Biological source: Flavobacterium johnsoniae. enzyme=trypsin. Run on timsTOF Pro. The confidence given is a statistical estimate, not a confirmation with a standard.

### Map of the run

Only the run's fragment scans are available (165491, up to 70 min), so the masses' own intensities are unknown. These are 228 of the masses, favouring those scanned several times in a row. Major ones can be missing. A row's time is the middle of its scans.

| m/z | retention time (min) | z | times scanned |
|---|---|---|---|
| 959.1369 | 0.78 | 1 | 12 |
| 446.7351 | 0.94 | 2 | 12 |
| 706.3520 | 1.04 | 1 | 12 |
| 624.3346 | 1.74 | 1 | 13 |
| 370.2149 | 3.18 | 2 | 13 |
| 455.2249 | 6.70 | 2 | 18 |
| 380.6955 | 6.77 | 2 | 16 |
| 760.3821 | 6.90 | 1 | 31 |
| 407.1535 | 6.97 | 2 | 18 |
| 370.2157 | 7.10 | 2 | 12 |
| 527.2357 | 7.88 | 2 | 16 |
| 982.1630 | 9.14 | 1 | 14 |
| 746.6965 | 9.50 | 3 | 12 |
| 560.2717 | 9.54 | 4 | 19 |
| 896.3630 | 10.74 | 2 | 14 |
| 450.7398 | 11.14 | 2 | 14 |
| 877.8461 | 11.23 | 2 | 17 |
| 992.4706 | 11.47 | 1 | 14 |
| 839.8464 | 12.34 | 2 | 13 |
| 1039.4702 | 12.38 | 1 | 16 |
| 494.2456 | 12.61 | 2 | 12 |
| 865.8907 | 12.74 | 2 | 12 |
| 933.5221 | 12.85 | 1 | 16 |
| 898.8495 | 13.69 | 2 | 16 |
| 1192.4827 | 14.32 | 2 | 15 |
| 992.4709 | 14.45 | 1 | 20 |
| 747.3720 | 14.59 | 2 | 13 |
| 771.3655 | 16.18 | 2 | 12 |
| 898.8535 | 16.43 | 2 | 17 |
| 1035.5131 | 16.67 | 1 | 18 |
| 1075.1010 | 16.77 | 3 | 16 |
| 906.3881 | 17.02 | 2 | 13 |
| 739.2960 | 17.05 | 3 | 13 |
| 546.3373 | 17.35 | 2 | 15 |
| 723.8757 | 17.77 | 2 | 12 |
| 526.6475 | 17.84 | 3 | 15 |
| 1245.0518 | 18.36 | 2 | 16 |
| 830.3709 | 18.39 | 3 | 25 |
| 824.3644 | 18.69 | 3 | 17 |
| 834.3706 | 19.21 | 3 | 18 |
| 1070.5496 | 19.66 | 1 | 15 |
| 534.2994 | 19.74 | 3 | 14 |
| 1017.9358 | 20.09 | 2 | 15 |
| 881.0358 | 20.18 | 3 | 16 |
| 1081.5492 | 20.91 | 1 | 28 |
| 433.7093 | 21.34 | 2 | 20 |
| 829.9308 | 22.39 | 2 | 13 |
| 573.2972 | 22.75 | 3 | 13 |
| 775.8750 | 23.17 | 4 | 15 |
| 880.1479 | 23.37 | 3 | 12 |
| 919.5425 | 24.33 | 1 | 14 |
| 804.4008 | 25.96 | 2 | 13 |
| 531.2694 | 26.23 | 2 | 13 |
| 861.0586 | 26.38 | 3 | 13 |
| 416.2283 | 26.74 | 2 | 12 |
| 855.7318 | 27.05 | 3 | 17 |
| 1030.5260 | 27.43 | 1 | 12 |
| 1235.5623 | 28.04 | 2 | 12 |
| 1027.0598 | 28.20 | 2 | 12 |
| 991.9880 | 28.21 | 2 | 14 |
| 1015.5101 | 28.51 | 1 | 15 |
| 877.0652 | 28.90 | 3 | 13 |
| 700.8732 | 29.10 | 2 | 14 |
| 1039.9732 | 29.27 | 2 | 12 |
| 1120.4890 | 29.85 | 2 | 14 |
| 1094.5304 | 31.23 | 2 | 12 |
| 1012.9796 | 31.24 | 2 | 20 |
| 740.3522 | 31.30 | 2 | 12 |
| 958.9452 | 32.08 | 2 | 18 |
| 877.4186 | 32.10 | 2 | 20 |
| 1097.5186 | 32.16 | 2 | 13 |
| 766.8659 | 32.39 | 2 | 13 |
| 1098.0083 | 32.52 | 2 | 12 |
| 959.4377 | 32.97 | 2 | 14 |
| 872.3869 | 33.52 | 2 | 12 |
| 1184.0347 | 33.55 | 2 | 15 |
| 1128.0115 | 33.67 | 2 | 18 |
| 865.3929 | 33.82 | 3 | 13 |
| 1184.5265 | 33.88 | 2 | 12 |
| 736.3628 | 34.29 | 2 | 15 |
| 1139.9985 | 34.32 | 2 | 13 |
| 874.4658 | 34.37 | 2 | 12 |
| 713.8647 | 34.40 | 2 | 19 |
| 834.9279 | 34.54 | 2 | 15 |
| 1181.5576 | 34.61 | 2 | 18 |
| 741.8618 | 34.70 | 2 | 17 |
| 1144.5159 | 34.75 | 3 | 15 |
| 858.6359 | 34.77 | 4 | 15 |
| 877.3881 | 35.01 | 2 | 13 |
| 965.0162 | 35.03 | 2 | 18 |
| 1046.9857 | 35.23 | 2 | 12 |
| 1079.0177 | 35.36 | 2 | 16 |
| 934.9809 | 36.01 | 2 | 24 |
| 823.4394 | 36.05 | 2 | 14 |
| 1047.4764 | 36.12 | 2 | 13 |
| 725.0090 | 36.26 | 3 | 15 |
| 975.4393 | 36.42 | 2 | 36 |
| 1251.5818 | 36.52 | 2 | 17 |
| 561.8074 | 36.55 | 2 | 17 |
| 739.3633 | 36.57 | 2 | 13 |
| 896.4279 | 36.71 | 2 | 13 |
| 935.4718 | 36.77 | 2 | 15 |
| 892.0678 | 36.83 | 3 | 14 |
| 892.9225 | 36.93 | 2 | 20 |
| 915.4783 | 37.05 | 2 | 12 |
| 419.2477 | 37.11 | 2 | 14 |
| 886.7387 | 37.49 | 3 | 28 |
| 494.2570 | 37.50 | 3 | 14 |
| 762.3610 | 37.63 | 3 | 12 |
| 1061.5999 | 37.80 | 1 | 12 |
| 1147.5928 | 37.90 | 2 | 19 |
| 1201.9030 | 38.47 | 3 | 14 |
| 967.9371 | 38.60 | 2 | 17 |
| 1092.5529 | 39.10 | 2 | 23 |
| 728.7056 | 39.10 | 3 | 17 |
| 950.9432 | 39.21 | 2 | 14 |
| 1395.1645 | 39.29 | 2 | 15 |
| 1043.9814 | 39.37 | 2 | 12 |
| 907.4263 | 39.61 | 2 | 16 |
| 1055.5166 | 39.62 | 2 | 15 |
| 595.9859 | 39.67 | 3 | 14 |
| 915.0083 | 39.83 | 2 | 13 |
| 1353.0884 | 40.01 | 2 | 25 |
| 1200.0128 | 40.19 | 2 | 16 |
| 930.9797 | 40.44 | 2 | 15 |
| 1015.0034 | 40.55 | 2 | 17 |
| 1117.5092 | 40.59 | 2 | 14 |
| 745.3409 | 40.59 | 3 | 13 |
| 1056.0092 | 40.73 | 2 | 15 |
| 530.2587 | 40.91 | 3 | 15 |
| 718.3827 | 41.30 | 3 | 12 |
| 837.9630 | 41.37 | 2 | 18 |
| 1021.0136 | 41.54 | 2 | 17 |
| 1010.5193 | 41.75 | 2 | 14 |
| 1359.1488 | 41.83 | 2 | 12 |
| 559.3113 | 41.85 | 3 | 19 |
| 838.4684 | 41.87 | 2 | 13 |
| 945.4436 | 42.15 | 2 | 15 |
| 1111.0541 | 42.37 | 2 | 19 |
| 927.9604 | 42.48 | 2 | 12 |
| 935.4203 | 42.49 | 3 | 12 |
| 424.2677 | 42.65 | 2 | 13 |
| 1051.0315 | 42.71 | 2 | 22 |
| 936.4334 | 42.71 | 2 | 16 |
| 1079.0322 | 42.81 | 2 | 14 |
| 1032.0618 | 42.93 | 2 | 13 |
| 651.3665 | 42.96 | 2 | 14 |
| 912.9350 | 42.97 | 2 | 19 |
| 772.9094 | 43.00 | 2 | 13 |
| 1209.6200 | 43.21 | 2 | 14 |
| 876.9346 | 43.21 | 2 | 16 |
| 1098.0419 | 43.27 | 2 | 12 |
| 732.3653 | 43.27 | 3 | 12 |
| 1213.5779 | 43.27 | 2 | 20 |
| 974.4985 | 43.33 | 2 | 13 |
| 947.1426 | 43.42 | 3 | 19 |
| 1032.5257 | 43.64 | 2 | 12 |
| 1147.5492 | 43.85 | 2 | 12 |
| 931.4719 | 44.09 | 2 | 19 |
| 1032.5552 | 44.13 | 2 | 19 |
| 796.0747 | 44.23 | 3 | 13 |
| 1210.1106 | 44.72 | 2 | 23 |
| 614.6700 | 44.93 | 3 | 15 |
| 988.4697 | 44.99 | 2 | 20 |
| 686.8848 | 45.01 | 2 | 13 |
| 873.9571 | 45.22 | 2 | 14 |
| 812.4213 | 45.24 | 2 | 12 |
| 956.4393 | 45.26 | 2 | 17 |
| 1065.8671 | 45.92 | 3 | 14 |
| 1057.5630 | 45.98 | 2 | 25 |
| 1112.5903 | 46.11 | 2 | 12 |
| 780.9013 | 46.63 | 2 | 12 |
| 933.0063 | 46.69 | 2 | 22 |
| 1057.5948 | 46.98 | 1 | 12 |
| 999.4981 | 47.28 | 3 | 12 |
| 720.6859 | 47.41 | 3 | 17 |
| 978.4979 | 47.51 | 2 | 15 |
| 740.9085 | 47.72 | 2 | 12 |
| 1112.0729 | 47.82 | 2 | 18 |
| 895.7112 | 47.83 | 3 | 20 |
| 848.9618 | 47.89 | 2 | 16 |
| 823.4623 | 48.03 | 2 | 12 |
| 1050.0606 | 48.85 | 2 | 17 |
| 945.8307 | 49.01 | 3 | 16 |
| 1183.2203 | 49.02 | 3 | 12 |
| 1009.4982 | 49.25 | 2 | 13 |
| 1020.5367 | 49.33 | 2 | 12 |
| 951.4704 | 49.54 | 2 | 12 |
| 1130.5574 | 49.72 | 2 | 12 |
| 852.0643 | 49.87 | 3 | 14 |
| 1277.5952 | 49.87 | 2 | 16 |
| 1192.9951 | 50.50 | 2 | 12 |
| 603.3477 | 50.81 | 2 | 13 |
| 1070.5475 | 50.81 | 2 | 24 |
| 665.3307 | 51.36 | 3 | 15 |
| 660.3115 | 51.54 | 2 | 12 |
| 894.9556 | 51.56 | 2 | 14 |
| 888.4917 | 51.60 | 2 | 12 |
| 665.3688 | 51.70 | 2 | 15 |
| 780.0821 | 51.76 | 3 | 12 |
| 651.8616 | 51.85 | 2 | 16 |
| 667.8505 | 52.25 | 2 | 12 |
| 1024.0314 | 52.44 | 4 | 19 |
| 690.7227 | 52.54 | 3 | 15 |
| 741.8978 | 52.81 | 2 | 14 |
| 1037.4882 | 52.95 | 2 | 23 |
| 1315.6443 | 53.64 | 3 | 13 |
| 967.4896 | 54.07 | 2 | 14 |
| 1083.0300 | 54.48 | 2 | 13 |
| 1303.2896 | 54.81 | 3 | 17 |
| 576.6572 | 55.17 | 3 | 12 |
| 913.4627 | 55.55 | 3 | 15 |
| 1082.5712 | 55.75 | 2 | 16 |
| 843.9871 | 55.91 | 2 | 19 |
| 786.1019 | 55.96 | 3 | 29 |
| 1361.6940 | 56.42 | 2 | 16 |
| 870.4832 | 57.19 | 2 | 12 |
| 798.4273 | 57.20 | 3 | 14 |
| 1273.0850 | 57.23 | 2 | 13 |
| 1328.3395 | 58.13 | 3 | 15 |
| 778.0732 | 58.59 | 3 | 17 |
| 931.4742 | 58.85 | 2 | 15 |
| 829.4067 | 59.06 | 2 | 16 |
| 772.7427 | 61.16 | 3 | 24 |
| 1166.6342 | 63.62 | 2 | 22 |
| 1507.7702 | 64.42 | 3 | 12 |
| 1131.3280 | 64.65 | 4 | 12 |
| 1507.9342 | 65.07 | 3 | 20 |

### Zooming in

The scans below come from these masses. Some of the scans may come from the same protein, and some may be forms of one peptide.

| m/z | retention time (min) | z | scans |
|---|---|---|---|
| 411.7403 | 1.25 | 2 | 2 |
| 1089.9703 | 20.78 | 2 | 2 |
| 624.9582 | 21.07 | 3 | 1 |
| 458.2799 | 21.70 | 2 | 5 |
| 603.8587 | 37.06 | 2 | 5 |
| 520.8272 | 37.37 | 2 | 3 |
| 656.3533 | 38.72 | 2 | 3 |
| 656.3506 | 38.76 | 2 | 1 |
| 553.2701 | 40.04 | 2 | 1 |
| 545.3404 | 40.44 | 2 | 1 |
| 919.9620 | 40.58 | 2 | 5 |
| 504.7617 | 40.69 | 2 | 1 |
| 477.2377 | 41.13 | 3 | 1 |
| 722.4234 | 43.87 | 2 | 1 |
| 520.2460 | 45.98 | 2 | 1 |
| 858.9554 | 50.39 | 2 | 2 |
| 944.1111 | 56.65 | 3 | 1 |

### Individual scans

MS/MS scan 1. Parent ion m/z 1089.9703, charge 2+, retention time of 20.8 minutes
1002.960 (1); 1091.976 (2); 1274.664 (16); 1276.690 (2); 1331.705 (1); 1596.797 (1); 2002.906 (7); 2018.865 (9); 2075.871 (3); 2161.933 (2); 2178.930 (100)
Candidates, best first: no peptide assigned

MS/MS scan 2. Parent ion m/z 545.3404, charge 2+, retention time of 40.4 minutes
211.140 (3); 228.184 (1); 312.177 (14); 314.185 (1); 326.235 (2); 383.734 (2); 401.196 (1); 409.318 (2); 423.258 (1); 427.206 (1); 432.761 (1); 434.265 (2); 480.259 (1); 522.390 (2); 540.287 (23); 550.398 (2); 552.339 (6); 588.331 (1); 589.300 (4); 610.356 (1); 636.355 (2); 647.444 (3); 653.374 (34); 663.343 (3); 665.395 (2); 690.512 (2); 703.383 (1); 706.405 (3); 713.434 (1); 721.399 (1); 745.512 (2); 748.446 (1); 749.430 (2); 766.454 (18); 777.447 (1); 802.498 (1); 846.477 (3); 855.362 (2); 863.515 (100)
Candidates, best first:
1. LLPLLLDHR 0.99
Marked peaks: 312.177 = y2 | 383.734 = y6++ | 423.258 = y7-H2O++ | 427.206 = y3 | 540.287 = y4 | 550.398 = b5 | 552.339 = internal-PLLLD | 636.355 = y5-NH3 | 653.374 = y5 | 748.446 = y6-H2O | 749.430 = y6-NH3 | 766.454 = y6 | 846.477 = y7-NH3 | 863.515 = y7

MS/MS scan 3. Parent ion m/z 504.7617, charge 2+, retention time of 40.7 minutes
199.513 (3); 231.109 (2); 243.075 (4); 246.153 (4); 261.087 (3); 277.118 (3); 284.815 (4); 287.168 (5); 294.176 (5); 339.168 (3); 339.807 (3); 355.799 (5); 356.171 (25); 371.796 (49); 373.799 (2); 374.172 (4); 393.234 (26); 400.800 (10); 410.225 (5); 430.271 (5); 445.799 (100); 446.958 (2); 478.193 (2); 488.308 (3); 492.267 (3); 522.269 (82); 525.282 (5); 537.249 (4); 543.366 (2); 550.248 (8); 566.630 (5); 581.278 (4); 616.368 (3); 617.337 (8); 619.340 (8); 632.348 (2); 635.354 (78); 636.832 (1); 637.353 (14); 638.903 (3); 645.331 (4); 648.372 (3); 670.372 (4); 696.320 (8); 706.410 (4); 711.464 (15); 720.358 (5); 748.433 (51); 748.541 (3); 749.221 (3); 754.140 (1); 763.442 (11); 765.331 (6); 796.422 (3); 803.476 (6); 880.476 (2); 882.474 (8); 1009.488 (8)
Candidates, best first:
1. EMLLEFAR 0.98
Marked peaks: 243.075 = b2-H2O | 246.153 = y2 | 261.087 = b2 | 374.172 = b3 | 522.269 = y4 | 617.337 = y5-H2O | 635.354 = y5 | 748.433 = y6

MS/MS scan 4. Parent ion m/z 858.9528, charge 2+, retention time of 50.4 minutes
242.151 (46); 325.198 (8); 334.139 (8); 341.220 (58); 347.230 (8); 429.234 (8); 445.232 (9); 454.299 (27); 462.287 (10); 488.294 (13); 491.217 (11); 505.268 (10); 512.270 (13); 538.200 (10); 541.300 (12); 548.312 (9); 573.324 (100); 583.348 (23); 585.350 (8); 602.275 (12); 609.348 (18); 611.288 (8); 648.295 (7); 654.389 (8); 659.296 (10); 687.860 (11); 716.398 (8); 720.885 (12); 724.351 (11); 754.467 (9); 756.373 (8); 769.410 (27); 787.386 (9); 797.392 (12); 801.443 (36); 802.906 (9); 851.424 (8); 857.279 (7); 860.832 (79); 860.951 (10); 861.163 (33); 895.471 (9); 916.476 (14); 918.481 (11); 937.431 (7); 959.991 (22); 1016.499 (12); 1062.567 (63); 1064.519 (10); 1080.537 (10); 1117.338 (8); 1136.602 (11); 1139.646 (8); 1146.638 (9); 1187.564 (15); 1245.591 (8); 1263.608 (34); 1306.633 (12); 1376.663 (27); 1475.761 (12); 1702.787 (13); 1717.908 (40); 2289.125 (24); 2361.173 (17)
Candidates, best first:
1. IQVIEADFLDPESLK 0.99
Marked peaks: 242.151 = b2 | 334.139 = internal-ADF | 341.220 = b3 | 347.230 = y3 | 454.299 = b4 | 491.217 = internal-DFLD | 573.324 = y5 | 583.348 = b5 | 654.389 = b6 | 769.410 = b7 | 801.443 = y7 | 916.476 = b8 | 1245.591 = y11-H2O | 1263.608 = y11 | 1475.761 = y13

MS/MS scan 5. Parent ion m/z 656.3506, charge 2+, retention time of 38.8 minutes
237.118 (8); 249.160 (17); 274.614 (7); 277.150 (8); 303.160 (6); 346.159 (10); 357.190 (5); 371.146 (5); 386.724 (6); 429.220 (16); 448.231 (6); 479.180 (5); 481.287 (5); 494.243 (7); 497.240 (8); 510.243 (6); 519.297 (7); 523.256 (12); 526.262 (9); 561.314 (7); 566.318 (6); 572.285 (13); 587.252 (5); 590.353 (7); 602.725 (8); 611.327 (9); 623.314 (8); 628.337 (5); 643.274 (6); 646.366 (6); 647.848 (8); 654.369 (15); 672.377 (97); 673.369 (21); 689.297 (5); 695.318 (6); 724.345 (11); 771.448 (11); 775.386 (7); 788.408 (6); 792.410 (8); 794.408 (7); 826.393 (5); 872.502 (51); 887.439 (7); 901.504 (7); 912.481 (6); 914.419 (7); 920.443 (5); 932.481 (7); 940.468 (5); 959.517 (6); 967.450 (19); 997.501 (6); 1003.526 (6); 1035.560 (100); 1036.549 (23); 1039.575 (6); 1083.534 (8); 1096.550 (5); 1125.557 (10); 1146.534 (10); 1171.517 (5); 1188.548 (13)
Candidates, best first:
1. YIYTVPVMTPK 0.90
Marked peaks: 249.160 = a2 | 429.220 = internal-PVMT | 523.256 = b4-H2O | 566.318 = y10-NH3++ | 647.848 = prec-NH3++ | 654.369 = y6-H2O | 672.377 = y6 | 771.448 = y7 | 872.502 = y8 | 1035.560 = y9

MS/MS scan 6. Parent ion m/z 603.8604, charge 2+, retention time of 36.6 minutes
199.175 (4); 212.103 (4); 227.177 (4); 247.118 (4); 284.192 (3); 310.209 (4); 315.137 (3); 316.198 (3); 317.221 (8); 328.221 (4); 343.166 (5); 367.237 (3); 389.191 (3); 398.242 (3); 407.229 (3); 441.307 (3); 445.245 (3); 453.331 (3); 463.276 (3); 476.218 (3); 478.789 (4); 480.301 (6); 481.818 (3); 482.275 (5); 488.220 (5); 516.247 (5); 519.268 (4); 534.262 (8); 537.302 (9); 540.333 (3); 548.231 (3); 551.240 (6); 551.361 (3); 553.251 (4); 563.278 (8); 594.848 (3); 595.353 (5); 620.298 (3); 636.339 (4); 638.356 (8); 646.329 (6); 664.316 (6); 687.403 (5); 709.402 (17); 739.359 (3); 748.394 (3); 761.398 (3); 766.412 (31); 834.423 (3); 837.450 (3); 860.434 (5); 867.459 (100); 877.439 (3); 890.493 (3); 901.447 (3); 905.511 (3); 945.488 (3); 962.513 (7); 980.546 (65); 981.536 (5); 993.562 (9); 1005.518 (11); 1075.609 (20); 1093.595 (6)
Candidates, best first:
1. ILLTGATGYIGK 0.99
Marked peaks: 227.177 = b2 | 317.221 = y3 | 441.307 = b4 | 537.302 = y5 | 551.361 = b6-H2O | 594.848 = prec-H2O++ | 595.353 = prec-NH3++ | 638.356 = y6 | 709.402 = y7 | 748.394 = y8-H2O | 766.412 = y8 | 867.459 = y9 | 890.493 = b9 | 962.513 = y10-H2O | 980.546 = y10 | 1075.609 = y11-H2O

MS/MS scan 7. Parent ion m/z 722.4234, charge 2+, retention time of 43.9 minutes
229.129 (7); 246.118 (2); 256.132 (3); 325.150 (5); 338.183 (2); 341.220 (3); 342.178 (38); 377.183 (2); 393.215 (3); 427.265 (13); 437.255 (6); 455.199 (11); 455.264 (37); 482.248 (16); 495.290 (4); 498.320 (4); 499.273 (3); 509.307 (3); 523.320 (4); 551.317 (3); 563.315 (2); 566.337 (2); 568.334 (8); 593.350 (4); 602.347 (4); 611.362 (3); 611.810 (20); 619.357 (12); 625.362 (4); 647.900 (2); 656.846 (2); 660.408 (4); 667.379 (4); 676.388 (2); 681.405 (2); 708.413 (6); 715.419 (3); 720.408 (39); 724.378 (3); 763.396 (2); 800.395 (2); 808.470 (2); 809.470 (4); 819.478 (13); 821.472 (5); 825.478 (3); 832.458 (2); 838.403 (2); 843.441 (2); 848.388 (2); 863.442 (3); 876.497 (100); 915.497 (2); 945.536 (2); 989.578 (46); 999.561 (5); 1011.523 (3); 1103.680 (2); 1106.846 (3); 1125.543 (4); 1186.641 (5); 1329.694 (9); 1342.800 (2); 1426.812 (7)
Candidates, best first:
1. INNLLGVTPIAYR 0.99
Marked peaks: 325.150 = b3-NH3 | 338.183 = y2 | 341.220 = internal-NLL | 342.178 = b3 | 427.265 = a4 | 437.255 = b4-H2O | 455.264 = b4 | 495.290 = y9++ | 551.317 = b5-NH3 | 568.334 = b5 | 619.357 = y5 | 625.362 = b6 | 720.408 = y6 | 808.470 = b8-NH3 | 819.478 = y7 | 825.478 = b8 | 876.497 = y8 | 989.578 = y9

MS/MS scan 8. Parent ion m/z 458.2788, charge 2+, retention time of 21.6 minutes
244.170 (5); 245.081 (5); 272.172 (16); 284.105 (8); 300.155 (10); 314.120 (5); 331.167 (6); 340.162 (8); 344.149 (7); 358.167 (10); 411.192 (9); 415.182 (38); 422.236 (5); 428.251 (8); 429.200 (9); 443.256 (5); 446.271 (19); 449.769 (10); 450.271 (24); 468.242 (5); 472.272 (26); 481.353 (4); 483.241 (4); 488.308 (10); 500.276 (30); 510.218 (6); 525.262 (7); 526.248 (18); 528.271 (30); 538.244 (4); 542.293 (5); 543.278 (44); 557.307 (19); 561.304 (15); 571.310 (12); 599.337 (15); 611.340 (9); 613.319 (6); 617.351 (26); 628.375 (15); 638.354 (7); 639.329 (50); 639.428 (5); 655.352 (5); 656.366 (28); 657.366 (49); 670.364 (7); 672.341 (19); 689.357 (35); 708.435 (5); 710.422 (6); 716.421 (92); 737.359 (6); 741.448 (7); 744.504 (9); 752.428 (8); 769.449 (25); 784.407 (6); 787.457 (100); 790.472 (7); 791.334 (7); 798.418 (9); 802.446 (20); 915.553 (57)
Candidates, best first:
1. KAVEDILK 0.99
Marked peaks: 300.155 = internal-AVE | 415.182 = internal-AVED | 428.251 = b4 | 449.769 = prec-NH3++ | 488.308 = y4 | 525.262 = b5-H2O | 526.248 = b5-NH3 | 543.278 = b5 | 599.337 = y5-H2O | 617.351 = y5 | 638.354 = b6-H2O | 656.366 = b6 | 716.421 = y6 | 741.448 = a7 | 769.449 = b7 | 787.457 = y7 | 915.553 = prec

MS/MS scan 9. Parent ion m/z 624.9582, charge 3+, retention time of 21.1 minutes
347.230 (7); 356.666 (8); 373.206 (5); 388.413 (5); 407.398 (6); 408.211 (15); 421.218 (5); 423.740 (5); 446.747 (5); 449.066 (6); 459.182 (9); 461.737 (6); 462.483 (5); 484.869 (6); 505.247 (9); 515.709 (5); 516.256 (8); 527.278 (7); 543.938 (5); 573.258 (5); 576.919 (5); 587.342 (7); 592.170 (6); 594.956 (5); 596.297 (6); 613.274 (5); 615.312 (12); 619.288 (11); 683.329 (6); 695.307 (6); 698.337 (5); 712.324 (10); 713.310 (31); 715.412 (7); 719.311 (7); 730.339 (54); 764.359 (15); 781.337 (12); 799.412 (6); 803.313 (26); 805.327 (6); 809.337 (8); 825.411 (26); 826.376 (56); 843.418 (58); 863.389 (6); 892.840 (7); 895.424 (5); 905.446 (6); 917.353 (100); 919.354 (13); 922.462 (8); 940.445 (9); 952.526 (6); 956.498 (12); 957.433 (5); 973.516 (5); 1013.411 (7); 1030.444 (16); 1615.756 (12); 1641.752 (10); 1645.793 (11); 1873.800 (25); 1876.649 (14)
Candidates, best first: no confident match

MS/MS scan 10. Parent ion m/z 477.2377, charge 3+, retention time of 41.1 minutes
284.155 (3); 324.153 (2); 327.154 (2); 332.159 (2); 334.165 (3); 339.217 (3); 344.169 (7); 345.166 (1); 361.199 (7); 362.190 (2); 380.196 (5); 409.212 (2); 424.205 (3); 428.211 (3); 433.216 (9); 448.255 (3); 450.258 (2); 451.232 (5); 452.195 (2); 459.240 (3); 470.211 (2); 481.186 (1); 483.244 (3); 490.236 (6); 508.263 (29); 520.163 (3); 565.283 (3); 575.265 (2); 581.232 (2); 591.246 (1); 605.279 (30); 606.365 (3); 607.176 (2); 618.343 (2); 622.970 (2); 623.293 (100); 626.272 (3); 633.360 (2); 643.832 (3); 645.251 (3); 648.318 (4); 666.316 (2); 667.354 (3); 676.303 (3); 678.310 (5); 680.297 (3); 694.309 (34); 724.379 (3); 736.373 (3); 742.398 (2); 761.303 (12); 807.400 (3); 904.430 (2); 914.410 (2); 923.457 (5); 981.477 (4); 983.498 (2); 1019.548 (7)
Candidates, best first:
1. EIHAGDALDFWR 0.99
Marked peaks: 344.169 = y2-NH3 | 361.199 = y2 | 380.196 = b3 | 433.216 = b4-H2O | 451.232 = b4 | 490.236 = y8++ | 508.263 = y3 | 605.279 = b6-H2O | 623.293 = y4 | 666.316 = a7 | 676.303 = b7-H2O | 694.309 = b7 | 736.373 = y5 | 807.400 = b8 | 904.430 = b9-H2O

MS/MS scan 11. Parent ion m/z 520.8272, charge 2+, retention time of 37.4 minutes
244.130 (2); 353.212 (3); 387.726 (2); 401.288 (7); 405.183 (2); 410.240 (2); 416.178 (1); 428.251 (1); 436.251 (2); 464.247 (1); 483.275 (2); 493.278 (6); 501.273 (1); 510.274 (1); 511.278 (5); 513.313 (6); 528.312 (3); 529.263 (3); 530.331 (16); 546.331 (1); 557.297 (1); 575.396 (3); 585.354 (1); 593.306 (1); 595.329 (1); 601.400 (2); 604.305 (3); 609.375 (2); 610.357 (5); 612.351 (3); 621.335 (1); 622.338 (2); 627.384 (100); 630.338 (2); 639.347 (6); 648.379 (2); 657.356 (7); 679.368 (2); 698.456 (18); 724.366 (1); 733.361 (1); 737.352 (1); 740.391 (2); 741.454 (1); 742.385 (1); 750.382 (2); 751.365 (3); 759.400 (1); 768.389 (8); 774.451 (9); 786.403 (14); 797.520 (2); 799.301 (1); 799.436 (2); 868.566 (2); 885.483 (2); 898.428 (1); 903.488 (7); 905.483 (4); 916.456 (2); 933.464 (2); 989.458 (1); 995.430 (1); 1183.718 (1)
Candidates, best first:
1. TAAVPLTVLR 0.90
Marked peaks: 244.130 = b3 | 601.400 = y5 | 698.456 = y6 | 797.520 = y7 | 868.566 = y8
Another precursor seems to contribute: EKLGTQEFPEILR (3+, m/z 520.62): 401.288 = y3 | 428.251 = b4 | 530.331 = y4 | 627.384 = y5 | 657.356 = b6 | 774.451 = y6 | 786.403 = b7 | 903.488 = y7 | 933.464 = b8

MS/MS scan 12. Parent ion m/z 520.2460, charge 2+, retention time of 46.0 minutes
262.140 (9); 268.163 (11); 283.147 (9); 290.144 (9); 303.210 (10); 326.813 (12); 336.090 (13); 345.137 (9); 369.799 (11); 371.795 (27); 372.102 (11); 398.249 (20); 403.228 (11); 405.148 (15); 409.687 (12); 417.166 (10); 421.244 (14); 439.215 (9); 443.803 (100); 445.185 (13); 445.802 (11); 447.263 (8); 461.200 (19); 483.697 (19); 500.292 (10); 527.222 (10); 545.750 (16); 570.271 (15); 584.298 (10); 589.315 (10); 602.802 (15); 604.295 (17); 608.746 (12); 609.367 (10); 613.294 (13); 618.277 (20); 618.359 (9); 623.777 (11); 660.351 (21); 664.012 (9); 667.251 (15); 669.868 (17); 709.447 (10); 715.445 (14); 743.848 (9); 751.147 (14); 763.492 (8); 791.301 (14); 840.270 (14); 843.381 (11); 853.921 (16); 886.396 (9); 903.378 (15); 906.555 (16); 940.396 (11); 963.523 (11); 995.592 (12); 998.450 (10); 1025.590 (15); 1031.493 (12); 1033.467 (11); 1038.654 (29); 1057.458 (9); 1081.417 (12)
Candidates, best first: no confident match

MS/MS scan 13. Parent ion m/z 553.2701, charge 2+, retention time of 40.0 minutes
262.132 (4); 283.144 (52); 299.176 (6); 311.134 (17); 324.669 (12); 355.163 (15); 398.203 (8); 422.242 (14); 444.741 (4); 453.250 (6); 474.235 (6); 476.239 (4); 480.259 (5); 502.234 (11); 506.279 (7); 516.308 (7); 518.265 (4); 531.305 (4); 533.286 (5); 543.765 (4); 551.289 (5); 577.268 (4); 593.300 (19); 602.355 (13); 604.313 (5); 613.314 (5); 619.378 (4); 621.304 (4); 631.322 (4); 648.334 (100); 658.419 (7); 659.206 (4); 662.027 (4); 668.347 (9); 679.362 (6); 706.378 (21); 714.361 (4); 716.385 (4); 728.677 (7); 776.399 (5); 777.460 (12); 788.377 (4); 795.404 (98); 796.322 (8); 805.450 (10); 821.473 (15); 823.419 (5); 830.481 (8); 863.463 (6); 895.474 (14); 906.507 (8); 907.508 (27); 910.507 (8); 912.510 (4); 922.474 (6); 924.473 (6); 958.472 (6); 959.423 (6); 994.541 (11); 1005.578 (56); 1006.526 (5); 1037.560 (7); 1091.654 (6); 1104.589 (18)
Candidates, best first:
1. FYFPEQFK 0.99
Marked peaks: 283.144 = a2 | 311.134 = b2 | 324.669 = y5++ | 355.163 = internal-PEQ | 398.203 = y6++ | 422.242 = y3 | 551.289 = y4 | 648.334 = y5 | 795.404 = y6 | 958.472 = y7 | 959.423 = b7

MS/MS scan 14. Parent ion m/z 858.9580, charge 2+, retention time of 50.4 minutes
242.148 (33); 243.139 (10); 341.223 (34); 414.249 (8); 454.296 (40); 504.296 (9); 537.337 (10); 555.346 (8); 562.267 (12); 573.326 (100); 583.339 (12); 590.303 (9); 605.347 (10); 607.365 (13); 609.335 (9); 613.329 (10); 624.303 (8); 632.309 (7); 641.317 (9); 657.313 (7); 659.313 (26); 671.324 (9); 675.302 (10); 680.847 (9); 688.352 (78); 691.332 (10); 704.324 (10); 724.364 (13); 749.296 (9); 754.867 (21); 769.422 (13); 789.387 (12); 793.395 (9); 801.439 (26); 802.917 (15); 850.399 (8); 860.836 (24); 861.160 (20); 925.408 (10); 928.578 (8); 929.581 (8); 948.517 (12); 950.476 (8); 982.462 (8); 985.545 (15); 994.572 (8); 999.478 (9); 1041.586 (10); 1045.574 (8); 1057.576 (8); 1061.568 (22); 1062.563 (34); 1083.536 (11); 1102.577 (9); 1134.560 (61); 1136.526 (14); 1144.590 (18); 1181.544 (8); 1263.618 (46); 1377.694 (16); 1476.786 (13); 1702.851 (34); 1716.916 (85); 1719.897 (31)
Same precursor as scan 4 and at about the same time. Recurring here: scan 4's b2, b3, b4, b5, b7, y5, y7 and y11.
Candidates, best first:
1. IQVIEADFLDPESLK 0.99
Marked peaks: 242.148 = b2 | 341.223 = b3 | 454.296 = b4 | 573.326 = y5 | 583.339 = b5 | 632.309 = y11++ | 671.324 = y6-NH3 | 688.352 = y6 | 769.422 = b7 | 793.395 = y14-H2O++ | 801.439 = y7 | 948.517 = y8 | 1134.560 = y10 | 1144.590 = b10 | 1263.618 = y11 | 1716.916 = prec

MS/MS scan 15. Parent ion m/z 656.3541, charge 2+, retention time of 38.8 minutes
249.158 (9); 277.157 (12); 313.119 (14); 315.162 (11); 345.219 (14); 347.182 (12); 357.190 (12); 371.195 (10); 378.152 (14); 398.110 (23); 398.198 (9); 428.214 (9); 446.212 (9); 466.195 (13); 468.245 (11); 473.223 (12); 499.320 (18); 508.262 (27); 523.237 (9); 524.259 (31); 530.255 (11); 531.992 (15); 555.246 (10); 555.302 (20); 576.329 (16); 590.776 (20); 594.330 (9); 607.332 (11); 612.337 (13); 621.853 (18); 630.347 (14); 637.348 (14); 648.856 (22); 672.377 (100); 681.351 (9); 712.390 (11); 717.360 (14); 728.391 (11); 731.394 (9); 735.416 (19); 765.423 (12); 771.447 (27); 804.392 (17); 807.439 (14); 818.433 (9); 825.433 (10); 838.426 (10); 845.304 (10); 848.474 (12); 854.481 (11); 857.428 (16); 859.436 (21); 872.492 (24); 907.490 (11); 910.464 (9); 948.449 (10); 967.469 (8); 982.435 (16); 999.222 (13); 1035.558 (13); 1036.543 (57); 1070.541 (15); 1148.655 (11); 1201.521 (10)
The same precursor as scan 5 and at about the same time. Recurring here: that scan's y6, y7, y8 and y9.
Candidates, best first:
1. YIYTVPVMTPK 0.99
Marked peaks: 249.158 = a2 | 277.157 = b2 | 345.219 = y3 | 672.377 = y6 | 771.447 = y7 | 818.433 = b7-H2O | 854.481 = y8-H2O | 872.492 = y8 | 1035.558 = y9 | 1148.655 = y10

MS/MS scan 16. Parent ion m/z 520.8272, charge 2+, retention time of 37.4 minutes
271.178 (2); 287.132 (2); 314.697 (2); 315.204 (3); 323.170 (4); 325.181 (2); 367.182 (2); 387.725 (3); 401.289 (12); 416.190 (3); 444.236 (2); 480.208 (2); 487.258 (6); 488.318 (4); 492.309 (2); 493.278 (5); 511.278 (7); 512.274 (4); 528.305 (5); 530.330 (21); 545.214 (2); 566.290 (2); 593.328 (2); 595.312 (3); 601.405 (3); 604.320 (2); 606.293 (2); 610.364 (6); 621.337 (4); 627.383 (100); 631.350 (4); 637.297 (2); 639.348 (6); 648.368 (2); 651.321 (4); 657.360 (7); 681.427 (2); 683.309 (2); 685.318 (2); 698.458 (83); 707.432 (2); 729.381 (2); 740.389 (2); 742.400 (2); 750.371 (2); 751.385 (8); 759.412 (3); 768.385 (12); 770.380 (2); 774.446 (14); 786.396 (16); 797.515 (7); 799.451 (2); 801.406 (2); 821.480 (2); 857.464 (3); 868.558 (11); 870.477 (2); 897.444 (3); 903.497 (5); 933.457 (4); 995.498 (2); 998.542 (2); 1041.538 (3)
The same precursor as scan 11 and at about the same time. Recurring here: that scan's y5, y6, y7 and y8.
Candidates, best first:
1. TAAVPLTVLR 0.99
Marked peaks: 271.178 = y2-NH3 | 325.181 = b4-H2O | 488.318 = y4 | 601.405 = y5 | 681.427 = y6-NH3 | 698.458 = y6 | 797.515 = y7 | 868.558 = y8
Another precursor seems to contribute: EKLGTQEFPEILR (3+, m/z 520.62): 401.289 = y3 | 530.330 = y4 | 627.383 = y5 | 657.360 = b6 | 774.446 = y6 | 786.396 = b7 | 903.497 = y7

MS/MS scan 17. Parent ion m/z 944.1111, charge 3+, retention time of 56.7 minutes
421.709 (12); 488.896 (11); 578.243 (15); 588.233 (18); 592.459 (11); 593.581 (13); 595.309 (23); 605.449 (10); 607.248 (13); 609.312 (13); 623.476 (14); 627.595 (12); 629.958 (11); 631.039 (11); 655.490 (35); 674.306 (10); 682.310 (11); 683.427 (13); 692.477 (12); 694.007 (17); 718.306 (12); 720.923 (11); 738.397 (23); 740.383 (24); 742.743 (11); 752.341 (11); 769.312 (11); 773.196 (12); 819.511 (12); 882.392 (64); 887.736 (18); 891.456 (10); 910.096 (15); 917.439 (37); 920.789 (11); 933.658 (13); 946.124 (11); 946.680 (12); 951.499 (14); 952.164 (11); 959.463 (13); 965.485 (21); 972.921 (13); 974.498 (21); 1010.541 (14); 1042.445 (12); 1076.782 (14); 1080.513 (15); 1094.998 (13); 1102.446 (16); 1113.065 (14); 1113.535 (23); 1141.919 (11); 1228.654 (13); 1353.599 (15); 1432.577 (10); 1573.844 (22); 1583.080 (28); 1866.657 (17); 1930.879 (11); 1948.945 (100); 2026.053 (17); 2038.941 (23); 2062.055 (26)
Candidates, best first: no reliable match

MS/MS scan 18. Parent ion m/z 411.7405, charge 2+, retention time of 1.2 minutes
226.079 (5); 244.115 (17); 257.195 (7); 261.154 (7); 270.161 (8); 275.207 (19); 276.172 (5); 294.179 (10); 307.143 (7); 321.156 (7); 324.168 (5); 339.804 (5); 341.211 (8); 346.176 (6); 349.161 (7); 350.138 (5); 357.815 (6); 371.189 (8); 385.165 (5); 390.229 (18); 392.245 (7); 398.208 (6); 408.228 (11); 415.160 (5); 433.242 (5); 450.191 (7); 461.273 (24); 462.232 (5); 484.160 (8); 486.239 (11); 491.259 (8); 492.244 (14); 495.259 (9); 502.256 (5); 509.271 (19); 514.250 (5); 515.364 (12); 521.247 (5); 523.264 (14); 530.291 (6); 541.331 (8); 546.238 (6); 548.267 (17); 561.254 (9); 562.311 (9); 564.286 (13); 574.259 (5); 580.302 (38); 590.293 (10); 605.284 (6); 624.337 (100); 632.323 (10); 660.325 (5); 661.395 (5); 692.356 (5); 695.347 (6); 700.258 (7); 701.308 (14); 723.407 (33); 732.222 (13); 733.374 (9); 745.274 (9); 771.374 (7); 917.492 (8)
Candidates, best first:
1. VVYADKK 0.95
Marked peaks: 257.195 = y2-H2O | 275.207 = y2 | 390.229 = y3 | 433.242 = b4 | 461.273 = y4 | 548.267 = b5 | 624.337 = y5 | 723.407 = y6

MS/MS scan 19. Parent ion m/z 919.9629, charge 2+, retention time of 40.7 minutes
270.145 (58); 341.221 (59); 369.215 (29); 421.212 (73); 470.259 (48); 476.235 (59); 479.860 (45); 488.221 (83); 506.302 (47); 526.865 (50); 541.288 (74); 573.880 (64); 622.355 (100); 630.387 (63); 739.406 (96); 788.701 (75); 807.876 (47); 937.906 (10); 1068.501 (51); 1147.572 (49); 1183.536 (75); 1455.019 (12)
Candidates, best first: no peptide assigned

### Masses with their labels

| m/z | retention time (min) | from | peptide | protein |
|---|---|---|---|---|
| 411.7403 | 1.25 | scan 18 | VVYADKK | Male sterility C-terminal domain protein (A5FDG4) |
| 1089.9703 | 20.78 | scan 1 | unknown | - |
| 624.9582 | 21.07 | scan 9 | unknown | - |
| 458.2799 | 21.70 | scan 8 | KAVEDILK | Male sterility C-terminal domain protein (A5FDG4) |
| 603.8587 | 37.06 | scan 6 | ILLTGATGYIGK | Male sterility C-terminal domain protein (A5FDG4) |
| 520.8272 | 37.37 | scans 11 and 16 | TAAVPLTVLR | Male sterility C-terminal domain protein (A5FDG4) |
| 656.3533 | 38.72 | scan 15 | YIYTVPVMTPK | Male sterility C-terminal domain protein (A5FDG4) |
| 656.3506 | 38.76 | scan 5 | YIYTVPVMTPK | Male sterility C-terminal domain protein (A5FDG4) |
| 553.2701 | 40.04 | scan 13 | FYFPEQFK | Male sterility C-terminal domain protein (A5FDG4) |
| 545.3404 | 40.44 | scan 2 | LLPLLLDHR | Male sterility C-terminal domain protein (A5FDG4) |
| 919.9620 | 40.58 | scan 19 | unknown | - |
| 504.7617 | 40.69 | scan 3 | EMLLEFAR | Male sterility C-terminal domain protein (A5FDG4) |
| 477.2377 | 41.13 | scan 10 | EIHAGDALDFWR | Male sterility C-terminal domain protein (A5FDG4) |
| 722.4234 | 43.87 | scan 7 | INNLLGVTPIAYR | Male sterility C-terminal domain protein (A5FDG4) |
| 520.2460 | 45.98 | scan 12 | unknown | - |
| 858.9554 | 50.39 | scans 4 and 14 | IQVIEADFLDPESLK | Male sterility C-terminal domain protein (A5FDG4) |
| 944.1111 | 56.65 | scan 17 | unknown | - |

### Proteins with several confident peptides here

- Scans 2, 3, 4, 5, 6, 7, 8, 10, 11, 13, 14, 15, 16 and 18: 11 peptides of Male sterility C-terminal domain protein (Fjoh_3741, A5FDG4). These scans cover residues 3-14, 16-24, 37-44, 47-61, 126-143, 216-223, 230-240, 275-287 and 389-407 of its 470 residues.